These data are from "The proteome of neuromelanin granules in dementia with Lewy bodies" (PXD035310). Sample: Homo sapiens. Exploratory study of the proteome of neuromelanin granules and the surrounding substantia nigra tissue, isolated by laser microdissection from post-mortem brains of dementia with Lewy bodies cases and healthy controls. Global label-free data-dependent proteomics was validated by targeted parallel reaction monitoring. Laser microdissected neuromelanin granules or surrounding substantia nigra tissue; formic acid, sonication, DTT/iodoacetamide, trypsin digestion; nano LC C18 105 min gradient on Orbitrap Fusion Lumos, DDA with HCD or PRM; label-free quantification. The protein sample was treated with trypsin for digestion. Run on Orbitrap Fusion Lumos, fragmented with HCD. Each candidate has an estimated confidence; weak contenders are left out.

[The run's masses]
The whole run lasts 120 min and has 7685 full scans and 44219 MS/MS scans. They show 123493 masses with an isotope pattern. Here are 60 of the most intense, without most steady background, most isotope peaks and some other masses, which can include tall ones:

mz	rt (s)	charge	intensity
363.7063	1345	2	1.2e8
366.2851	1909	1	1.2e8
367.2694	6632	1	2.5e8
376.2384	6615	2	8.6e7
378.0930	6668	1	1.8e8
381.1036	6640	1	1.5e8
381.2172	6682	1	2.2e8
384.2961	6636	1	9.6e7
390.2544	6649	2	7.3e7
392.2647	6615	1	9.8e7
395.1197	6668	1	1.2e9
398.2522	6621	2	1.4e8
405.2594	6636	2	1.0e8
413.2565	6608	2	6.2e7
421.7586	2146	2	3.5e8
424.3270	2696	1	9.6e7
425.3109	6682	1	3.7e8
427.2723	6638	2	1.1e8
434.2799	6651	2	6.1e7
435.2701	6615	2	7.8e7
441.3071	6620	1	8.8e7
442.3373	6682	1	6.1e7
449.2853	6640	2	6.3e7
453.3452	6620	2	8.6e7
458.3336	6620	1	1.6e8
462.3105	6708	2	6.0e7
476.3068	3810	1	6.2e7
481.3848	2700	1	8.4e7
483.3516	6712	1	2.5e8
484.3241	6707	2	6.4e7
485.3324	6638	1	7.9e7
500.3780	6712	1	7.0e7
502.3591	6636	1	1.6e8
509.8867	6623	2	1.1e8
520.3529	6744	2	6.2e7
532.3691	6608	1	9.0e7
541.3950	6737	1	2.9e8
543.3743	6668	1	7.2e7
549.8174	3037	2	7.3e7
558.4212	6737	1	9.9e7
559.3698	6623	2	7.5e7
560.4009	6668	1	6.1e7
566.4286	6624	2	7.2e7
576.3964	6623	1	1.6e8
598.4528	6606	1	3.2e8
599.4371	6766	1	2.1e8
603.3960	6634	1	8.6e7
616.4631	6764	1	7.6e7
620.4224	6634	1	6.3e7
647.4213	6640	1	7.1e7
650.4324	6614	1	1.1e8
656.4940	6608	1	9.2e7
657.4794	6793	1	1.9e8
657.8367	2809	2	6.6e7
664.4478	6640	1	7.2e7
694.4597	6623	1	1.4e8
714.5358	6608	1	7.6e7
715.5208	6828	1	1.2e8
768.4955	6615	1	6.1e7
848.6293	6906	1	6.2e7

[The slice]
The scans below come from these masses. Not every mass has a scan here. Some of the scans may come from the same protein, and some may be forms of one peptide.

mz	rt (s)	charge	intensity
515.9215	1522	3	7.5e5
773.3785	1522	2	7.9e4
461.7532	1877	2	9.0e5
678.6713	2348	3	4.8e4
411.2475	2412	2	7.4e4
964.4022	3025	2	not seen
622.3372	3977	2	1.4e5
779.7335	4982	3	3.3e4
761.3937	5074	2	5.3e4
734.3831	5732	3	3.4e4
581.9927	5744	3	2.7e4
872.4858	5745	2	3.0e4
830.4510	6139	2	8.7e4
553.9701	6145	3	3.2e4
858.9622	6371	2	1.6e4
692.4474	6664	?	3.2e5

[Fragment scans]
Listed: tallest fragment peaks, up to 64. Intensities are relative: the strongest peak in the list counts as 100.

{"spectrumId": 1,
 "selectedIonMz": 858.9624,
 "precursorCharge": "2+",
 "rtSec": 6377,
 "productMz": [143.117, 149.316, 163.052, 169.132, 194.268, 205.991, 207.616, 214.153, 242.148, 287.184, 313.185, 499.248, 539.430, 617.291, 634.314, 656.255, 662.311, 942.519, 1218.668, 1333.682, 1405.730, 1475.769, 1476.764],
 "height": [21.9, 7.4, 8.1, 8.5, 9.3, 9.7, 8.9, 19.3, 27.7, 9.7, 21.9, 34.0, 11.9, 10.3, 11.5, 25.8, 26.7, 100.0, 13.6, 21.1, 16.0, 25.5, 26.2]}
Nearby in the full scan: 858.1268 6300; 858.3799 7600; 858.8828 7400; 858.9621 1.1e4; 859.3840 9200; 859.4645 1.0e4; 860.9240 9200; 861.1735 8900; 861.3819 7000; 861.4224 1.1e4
Marked peaks: 942.519 (y(8)), 1218.668 (y(10)), 1333.682 (y(11)), 1475.769 (y(13)), 242.148 (b(2)), 313.185 (b(3)), 499.248 (b(5)), 662.311 (b(6)), 143.117 (a(1)), 214.153 (a(2)), 634.314 (a(6)), 1476.764 (y(13) M+1)
Top hit: (+57.02)-IAAADYIPTVEDILR (0.40)

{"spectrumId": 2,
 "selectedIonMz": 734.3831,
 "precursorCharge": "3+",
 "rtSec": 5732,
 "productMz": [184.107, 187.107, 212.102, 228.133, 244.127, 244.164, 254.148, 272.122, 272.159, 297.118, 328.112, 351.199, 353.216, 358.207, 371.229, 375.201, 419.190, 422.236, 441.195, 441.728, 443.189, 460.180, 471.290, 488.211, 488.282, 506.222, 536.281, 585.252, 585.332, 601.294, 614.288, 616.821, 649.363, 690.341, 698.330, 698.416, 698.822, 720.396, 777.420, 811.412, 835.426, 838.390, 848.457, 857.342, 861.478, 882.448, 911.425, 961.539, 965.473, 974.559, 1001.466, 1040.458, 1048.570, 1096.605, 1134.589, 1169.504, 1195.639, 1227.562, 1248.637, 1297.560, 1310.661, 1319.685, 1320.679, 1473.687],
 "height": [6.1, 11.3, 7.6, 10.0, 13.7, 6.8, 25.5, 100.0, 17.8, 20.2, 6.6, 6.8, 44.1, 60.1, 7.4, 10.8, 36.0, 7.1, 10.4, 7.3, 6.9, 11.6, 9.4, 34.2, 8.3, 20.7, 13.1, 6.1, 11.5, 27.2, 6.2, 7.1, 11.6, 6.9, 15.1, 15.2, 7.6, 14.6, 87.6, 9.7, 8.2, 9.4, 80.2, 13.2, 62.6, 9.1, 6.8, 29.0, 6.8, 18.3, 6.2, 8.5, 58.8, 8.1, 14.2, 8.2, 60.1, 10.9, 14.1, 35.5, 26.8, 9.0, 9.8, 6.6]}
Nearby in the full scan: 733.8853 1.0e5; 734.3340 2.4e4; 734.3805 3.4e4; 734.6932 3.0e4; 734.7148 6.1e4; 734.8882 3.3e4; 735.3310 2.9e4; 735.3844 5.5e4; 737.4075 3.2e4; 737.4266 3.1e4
Marked peaks: 358.207 (y(3)), 471.290 (y(4)), 585.332 (y(5)), 698.416 (y(6)), 861.478 (y(7)), 974.559 (y(8)), 1134.589 (y(9)), 1248.637 (y(10)), 272.159 (b(2)), 371.229 (b(3)), 698.330 (b(6)), 811.412 (b(7)), 882.448 (b(8)), 1227.562 (b(11)), 244.127 (y(2)-NH3), 254.148 (b(2)-H2O), 353.216 (b(3)-H2O), 244.164 (a(2)), 328.112 (internal-PDD), 441.195 (internal-PDDI)
Top hit: (+57.02)-LTVPDDIAANC(+57.02)IYLNIPNK (0.70)

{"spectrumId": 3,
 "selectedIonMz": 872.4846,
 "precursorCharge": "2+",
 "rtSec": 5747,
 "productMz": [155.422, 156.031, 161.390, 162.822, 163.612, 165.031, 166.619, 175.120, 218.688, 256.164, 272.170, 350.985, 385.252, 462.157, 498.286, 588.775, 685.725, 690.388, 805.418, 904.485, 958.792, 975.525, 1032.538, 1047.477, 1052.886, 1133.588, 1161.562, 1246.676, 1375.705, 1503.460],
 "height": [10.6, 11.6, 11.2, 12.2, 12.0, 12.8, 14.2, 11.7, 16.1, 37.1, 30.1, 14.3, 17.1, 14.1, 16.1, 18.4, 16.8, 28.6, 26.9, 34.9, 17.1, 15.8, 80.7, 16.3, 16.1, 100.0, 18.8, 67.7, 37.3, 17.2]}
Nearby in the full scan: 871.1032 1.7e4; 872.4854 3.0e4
Marked peaks: 175.120 (y(1)), 272.170 (y(2)), 385.252 (y(3)), 690.388 (y(6)), 805.418 (y(7)), 904.485 (y(8)), 975.525 (y(9)), 1032.538 (y(10)), 1133.588 (y(11)), 1246.676 (y(12)), 1375.705 (y(13)), 256.164 (b(3)), 498.286 (b(5))
Top hit: AALLELTGAVDYAAIPR (0.99)

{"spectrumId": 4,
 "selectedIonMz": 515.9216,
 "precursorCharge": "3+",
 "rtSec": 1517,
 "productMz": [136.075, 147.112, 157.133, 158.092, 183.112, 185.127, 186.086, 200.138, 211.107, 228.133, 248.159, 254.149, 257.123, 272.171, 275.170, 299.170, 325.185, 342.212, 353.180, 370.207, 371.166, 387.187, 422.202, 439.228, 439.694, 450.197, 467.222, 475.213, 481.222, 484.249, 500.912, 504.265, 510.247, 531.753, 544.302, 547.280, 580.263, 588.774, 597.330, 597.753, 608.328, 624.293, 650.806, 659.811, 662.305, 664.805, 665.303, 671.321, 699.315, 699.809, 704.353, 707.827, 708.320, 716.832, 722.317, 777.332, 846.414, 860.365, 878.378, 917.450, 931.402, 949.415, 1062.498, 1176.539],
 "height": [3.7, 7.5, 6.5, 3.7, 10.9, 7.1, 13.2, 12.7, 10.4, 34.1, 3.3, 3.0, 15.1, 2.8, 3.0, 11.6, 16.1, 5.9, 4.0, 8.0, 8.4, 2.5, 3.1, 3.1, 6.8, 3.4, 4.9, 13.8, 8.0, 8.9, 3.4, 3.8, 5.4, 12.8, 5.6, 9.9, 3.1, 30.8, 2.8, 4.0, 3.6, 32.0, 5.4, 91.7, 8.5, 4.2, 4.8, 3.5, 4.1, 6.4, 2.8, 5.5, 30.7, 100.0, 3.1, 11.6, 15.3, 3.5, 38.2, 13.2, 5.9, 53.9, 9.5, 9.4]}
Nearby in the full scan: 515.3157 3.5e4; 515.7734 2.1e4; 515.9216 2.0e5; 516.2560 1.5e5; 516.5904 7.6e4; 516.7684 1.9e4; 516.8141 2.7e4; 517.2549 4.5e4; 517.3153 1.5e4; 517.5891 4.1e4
Marked peaks: 147.112 (y(1)), 547.280 (y(4)), 662.305 (y(5)), 777.332 (y(6)), 878.378 (y(7)), 439.694 (y(7)++), 949.415 (y(8)), 475.213 (y(8)++), 1062.498 (y(9)), 531.753 (y(9)++), 1176.539 (y(10)), 588.774 (y(10)++), 624.293 (y(11)++), 659.811 (y(12)++), 716.832 (y(13)++), 228.133 (b(2)), 299.170 (b(3)), 370.207 (b(4)), 484.249 (b(5)), 597.330 (b(6)), 860.365 (y(7)-H2O), 931.402 (y(8)-H2O), 580.263 (y(10)-NH3++), 650.806 (y(12)-H2O++), 707.827 (y(13)-H2O++), 708.320 (y(13)-NH3++), 211.107 (b(2)-NH3), 353.180 (b(4)-NH3), 467.222 (b(5)-NH3), 200.138 (a(2)), 342.212 (a(4)), 510.247 (parent-NH3+++), 157.133 (internal-IA-CO), 158.092 (internal-NA-CO), 185.127 (internal-IA), 186.086 (internal-NA), 257.123 (internal-NAA), 371.166 (internal-NAAN)
Top hit: INAANIATDDERDK (0.99)

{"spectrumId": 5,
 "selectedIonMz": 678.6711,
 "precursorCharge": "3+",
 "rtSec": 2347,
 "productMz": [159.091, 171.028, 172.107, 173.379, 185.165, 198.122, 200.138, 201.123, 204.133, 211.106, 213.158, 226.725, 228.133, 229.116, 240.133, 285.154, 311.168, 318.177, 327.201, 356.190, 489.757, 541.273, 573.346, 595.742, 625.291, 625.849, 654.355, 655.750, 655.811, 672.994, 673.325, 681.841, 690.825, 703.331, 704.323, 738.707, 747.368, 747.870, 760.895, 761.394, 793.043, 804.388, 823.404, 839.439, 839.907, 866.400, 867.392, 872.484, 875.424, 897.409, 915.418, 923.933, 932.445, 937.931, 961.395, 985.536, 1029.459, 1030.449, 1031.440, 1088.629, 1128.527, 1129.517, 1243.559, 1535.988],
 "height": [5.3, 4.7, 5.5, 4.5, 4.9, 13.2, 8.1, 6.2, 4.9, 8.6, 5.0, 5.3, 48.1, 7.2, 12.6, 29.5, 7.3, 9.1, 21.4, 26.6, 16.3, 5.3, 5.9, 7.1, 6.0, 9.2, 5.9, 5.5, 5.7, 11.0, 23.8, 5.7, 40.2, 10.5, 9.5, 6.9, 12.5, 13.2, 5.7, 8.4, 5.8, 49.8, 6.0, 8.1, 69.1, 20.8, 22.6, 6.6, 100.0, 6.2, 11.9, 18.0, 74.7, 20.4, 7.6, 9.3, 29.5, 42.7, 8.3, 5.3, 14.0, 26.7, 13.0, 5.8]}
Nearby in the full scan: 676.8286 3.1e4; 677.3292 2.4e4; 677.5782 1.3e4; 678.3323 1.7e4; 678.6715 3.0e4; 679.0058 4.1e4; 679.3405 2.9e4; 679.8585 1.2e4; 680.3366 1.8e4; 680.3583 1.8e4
Marked peaks: 489.757 (y(8)++), 690.825 (y(12)++), 747.368 (y(13)++), 804.388 (y(14)++), 839.907 (y(15)++), 875.424 (y(16)++), 932.445 (y(17)++), 285.154 (b(2)), 356.190 (b(3)), 541.273 (b(5)), 654.355 (b(6)), 923.933 (y(17)-NH3++), 672.994 (parent-NH3+++), 200.138 (internal-NI-CO), 228.133 (internal-NI), 673.325 (parent-NH3+++ M+1), 747.870 (y(13)++ M+1)
Top hit: (+57.02)-INAANIATDDERDKFAGR (0.35)

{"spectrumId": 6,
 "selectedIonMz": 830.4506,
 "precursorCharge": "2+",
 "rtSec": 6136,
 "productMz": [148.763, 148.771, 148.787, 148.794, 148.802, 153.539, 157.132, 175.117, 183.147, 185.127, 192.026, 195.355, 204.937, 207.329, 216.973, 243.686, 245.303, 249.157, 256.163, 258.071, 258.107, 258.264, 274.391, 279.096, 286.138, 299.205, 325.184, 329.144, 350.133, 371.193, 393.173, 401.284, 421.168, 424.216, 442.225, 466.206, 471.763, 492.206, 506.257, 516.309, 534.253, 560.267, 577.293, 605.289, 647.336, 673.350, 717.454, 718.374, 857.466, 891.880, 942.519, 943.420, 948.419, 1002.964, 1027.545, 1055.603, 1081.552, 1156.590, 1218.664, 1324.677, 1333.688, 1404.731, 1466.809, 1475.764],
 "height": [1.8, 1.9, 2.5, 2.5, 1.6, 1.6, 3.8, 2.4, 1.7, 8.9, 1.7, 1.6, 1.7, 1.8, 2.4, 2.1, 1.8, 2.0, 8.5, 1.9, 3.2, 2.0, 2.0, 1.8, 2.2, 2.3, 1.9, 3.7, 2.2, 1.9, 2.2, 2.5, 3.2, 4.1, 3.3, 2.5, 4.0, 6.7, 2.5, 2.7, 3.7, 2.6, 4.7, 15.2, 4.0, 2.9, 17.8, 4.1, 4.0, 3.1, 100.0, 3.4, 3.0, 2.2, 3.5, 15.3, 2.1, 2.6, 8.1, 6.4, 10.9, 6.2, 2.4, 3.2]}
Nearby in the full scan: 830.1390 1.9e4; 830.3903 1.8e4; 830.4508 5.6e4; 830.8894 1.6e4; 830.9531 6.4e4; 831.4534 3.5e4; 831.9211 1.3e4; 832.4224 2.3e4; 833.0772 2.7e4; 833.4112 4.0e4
Marked peaks: 175.117 (y(1)), 401.284 (y(3)), 516.309 (y(4)), 942.519 (y(8)), 471.763 (y(8)++), 1055.603 (y(9)), 1218.664 (y(10)), 1333.688 (y(11)), 1404.731 (y(12)), 1475.764 (y(13)), 185.127 (b(2)), 256.163 (b(3)), 442.225 (b(5)), 605.289 (b(6)), 718.374 (b(7)), 424.216 (b(5)-H2O), 157.132 (a(2)), 577.293 (a(6)), 258.107 (internal-AAD), 279.096 (internal-DY), 329.144 (internal-AAAD), 350.133 (internal-ADY), 421.168 (internal-AADY)
Top hit: IAAADYIPTVEDILR (0.99)

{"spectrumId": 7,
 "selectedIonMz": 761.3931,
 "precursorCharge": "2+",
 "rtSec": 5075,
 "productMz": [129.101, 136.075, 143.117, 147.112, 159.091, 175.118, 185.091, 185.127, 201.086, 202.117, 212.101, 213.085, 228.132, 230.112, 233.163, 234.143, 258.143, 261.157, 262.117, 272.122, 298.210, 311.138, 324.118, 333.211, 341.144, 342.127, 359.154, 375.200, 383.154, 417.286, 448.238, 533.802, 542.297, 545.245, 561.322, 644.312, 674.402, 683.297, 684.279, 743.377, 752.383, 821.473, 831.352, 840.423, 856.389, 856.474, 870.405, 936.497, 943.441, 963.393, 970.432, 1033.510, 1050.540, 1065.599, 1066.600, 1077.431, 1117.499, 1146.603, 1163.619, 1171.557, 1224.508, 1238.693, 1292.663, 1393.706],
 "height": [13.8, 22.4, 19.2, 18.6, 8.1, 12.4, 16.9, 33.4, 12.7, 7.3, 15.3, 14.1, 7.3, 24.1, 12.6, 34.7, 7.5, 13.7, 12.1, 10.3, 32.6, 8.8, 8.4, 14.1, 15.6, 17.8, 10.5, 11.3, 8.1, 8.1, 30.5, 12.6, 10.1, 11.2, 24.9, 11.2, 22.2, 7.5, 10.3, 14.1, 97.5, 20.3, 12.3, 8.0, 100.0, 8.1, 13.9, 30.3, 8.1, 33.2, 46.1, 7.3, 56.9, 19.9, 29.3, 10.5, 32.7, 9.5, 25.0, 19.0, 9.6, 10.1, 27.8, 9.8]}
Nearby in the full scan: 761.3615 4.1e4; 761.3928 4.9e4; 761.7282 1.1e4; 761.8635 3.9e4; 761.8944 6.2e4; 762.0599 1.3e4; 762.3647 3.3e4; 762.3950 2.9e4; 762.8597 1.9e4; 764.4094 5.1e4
Marked peaks: 147.112 (y(1)), 234.143 (y(2)), 333.211 (y(3)), 448.238 (y(4)), 561.322 (y(5)), 674.402 (y(6)), 821.473 (y(7)), 936.497 (y(8)), 1050.540 (y(9)), 1163.619 (y(10)), 1292.663 (y(11)), 1393.706 (y(12)), 230.112 (b(2)), 359.154 (b(3)), 129.101 (y(1)-H2O), 1033.510 (y(9)-NH3), 1146.603 (y(10)-NH3), 212.101 (b(2)-H2O), 213.085 (b(2)-NH3), 341.144 (b(3)-H2O), 342.127 (b(3)-NH3), 683.297 (b(6)-H2O), 684.279 (b(6)-NH3), 831.352 (b(7)-NH3), 943.441 (b(8)-H2O), 1171.557 (b(10)-H2O), 202.117 (a(2)), 752.383 (parent-H2O++), 228.132 (internal-LN), 233.163 (internal-FL-CO), 261.157 (internal-FL)
Top hit: QTELNDFLLDVSK (0.99)

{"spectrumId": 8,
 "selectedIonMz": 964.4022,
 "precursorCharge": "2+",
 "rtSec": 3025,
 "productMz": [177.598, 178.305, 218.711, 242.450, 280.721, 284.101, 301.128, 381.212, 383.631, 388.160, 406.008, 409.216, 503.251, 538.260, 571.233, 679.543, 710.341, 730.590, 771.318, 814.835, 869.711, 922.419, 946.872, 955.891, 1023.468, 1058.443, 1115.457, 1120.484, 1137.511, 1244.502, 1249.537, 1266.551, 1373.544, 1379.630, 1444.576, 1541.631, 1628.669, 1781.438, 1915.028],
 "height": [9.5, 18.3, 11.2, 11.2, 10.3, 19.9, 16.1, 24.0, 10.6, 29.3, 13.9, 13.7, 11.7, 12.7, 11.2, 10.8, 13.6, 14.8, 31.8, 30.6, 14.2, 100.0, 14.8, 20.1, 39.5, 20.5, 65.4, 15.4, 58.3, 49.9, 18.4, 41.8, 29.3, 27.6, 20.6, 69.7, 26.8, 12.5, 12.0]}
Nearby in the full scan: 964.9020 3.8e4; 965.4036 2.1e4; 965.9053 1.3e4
Marked peaks: 409.216 (y(3)), 538.260 (y(4)), 710.341 (y(6)), 922.419 (y(8)), 1023.468 (y(9)), 1137.511 (y(10)), 1266.551 (y(11)), 1379.630 (y(12)), 1120.484 (y(10)-NH3), 955.891 (parent-NH3++)
Top hit: TDDGC(+57.02)LENTPDTAEFSR (0.99)
Likely also present: WNSPAEEGSSDC(+57.02)EVFSK, charge 2, m/z 964.90; its peaks: 301.128 (b(2)), 381.212 (y(3)), 388.160 (b(3)), 1058.443 (y(9)), 1115.457 (y(10)), 1244.502 (y(11)), 1373.544 (y(12)), 1444.576 (y(13)), 1541.631 (y(14)), 1628.669 (y(15))

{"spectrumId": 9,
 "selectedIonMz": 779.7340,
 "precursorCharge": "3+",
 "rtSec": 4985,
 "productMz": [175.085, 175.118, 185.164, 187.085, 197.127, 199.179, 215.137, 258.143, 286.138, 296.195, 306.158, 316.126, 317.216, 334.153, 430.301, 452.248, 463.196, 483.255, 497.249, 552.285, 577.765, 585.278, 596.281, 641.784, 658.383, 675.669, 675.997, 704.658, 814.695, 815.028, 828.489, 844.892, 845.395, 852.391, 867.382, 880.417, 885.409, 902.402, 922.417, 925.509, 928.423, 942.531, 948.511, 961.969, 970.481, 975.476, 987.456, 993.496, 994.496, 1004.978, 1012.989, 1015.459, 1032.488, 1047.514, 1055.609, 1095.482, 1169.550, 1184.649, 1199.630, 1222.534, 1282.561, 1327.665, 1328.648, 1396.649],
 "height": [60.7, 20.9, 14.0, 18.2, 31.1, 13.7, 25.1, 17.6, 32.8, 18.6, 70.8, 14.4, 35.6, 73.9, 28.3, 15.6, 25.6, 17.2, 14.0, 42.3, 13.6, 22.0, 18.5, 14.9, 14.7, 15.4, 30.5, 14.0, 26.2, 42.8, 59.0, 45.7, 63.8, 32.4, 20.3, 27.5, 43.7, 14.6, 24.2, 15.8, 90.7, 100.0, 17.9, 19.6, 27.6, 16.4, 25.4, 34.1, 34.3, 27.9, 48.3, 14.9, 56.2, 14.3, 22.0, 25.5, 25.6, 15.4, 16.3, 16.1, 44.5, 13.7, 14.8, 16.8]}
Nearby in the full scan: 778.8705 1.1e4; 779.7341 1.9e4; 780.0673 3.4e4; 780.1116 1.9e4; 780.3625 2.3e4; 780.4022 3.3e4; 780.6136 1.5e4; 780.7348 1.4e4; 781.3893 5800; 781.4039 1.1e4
Marked peaks: 317.216 (y(3)), 430.301 (y(4)), 828.489 (y(8)), 942.531 (y(9)), 1055.609 (y(10)), 1184.649 (y(11)), 286.138 (b(3)), 880.417 (b(8)), 993.496 (b(9)), 497.249 (b(9)++), 1282.561 (b(11)), 641.784 (b(11)++), 925.509 (y(9)-NH3), 1327.665 (y(12)-NH3), 975.476 (b(9)-H2O), 258.143 (a(3)), 994.496 (b(9) M+1)
Top hit: N(+0.98)GLLTEHNIC(+57.02)EINGQNVIGLK (0.85)

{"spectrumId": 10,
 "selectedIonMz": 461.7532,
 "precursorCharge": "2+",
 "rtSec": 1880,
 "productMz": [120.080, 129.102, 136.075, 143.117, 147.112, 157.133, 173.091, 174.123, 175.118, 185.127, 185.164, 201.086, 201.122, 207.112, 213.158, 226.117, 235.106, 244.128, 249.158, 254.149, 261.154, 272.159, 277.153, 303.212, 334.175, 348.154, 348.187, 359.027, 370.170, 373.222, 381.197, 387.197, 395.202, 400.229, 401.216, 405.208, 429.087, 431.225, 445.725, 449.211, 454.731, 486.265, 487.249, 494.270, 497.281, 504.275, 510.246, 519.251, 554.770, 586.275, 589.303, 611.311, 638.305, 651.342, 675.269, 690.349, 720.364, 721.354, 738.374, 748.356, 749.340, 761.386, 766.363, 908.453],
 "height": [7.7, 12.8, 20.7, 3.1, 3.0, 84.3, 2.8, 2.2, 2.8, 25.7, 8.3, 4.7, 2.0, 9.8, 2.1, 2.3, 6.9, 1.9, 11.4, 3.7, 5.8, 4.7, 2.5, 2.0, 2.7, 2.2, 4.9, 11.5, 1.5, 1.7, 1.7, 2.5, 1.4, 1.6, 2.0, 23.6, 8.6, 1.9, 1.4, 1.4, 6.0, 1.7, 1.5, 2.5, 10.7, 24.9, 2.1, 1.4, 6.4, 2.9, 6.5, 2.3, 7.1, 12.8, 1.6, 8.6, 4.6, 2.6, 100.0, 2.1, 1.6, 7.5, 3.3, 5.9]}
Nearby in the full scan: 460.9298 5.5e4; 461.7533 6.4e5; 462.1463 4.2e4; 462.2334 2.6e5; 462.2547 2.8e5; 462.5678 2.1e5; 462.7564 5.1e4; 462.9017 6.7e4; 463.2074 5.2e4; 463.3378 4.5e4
Marked peaks: 147.112 (y(1)), 261.154 (y(2)), 348.187 (y(3)), 405.208 (y(4)), 504.275 (y(5)), 651.342 (y(6)), 738.374 (y(7)), 185.127 (b(2)), 272.159 (b(3)), 129.102 (y(1)-H2O), 244.128 (y(2)-NH3), 387.197 (y(4)-H2O), 486.265 (y(5)-H2O), 487.249 (y(5)-NH3), 720.364 (y(7)-H2O), 721.354 (y(7)-NH3), 254.149 (b(3)-H2O), 401.216 (b(4)-H2O), 157.133 (a(2)), 201.122 (internal-IS), 207.112 (internal-SF-CO), 235.106 (internal-SF), 334.175 (internal-SFV), 120.080 (immonium F)
Top hit: AISFVGSNK (0.99)
Likely also present: YLAEFATGNDRK, charge 3, m/z 462.23; its peaks: 277.153 (b(2)), 303.212 (y(2)), 589.303 (y(5)), 690.349 (y(6)), 761.386 (y(7)), 908.453 (y(8))

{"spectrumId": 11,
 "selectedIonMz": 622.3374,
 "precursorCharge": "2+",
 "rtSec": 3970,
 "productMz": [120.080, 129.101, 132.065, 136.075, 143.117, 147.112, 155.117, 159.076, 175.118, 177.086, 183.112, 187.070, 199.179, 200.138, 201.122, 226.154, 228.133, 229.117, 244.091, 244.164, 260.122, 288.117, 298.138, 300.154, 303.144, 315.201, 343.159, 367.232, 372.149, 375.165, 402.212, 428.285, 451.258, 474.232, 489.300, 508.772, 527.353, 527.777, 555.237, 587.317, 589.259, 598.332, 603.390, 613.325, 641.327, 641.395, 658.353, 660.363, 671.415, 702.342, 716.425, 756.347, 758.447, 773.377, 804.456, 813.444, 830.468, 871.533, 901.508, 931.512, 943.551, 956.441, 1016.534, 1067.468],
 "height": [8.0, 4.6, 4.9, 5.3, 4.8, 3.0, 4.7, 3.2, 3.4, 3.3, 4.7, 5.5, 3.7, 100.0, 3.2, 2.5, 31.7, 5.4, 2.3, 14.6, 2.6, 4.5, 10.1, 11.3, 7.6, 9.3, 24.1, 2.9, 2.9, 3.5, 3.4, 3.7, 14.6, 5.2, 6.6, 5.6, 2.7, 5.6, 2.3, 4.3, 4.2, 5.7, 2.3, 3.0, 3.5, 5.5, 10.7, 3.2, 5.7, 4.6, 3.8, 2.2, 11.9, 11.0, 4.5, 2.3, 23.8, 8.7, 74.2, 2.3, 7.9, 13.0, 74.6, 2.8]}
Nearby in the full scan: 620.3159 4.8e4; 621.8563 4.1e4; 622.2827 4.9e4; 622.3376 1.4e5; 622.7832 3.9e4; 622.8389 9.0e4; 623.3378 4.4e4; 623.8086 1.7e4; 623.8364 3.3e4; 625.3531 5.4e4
Marked peaks: 147.112 (y(1)), 244.164 (y(2)), 315.201 (y(3)), 428.285 (y(4)), 527.353 (y(5)), 641.395 (y(6)), 804.456 (y(7)), 901.508 (y(8)), 451.258 (y(8)++), 1016.534 (y(9)), 508.772 (y(9)++), 228.133 (b(2)), 343.159 (b(3)), 129.101 (y(1)-H2O), 226.154 (y(2)-H2O), 200.138 (a(2)), 613.325 (parent-H2O++), 201.122 (internal-LD-CO), 229.117 (internal-LD), 375.165 (internal-PYN), 474.232 (internal-PYNV), 587.317 (internal-PYNVL), 658.353 (internal-PYNVLA), 136.075 (immonium Y)
Top hit: (+57.02)-GLDPYNVLAPK (0.60)

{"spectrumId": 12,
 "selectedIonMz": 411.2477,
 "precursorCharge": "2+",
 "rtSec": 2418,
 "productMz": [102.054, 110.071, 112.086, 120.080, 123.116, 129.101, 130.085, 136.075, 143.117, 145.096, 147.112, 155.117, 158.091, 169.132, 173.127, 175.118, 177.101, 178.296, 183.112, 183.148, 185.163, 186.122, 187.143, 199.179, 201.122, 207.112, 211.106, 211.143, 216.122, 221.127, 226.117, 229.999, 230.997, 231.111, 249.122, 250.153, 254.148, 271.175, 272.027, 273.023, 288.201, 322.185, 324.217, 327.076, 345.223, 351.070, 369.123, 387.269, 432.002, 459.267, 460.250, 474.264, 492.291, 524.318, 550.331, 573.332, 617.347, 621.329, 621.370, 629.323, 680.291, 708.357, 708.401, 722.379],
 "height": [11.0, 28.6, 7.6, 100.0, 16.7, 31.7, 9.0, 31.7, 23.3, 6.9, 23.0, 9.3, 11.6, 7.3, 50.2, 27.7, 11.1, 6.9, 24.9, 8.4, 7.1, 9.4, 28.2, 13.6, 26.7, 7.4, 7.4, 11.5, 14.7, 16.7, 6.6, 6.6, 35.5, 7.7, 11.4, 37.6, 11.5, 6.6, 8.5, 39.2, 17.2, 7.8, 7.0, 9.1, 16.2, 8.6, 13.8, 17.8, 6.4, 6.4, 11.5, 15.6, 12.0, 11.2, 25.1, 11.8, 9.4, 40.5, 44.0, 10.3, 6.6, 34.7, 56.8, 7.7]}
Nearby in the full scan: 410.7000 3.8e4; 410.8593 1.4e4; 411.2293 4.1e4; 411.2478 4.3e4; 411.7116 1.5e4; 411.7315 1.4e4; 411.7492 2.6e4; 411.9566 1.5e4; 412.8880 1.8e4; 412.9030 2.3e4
Marked peaks: 175.118 (y(1)), 288.201 (y(2)), 387.269 (y(3)), 550.331 (y(4)), 621.370 (y(5)), 708.401 (y(6)), 201.122 (b(2)), 158.091 (y(1)-NH3), 271.175 (y(2)-NH3), 183.112 (b(2)-H2O), 254.148 (b(3)-H2O), 173.127 (a(2)), 112.086 (immonium R-NH3), 136.075 (immonium Y)
Top hit: LSAYVLR (0.50) or LSAYVIR (0.50)

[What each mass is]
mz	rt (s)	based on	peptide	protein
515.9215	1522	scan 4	INAANIATDDERDK	ATP1B2
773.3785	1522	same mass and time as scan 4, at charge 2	INAANIATDDERDK	ATP1B2
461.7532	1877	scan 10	AISFVGSNK	ALDH6A1
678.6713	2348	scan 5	(+57.02)-INAANIATDDERDKFAGR (only a guess)	ATP1B2, if the peptide is right
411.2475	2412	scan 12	LSAYVLR (I or L uncertain)	PNMA1 (or a close relative)
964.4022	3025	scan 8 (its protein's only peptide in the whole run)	TDDGC(+57.02)LENTPDTAEFSR	SCG5 (rests on one peptide)
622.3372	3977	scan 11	(+57.02)-GLDPYNVLAPK (uncertain)	COX5B, if the peptide is right
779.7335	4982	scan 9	N(+0.98)GLLTEHNIC(+57.02)EINGQNVIGLK	SDCBP
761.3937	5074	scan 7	QTELNDFLLDVSK	PDE10A
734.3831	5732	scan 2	(+57.02)-LTVPDDIAANC(+57.02)IYLNIPNK (uncertain)	DDAH1, if the peptide is right
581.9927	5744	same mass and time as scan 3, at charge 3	AALLELTGAVDYAAIPR	PNMA1
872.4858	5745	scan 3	AALLELTGAVDYAAIPR	PNMA1
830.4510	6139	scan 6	IAAADYIPTVEDILR	GNAZ
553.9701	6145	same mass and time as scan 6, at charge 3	IAAADYIPTVEDILR	GNAZ
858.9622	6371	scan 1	(+57.02)-IAAADYIPTVEDILR (only a guess)	GNAZ, if the peptide is right
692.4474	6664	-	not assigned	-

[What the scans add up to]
- Scans 3 and 12: 2 peptides of Paraneoplastic antigen Ma1 (PNMA1, Q8ND90). These scans cover residues 63-79 and 261-267 of its 353 residues. 1 of the peptides could also come from a close relative.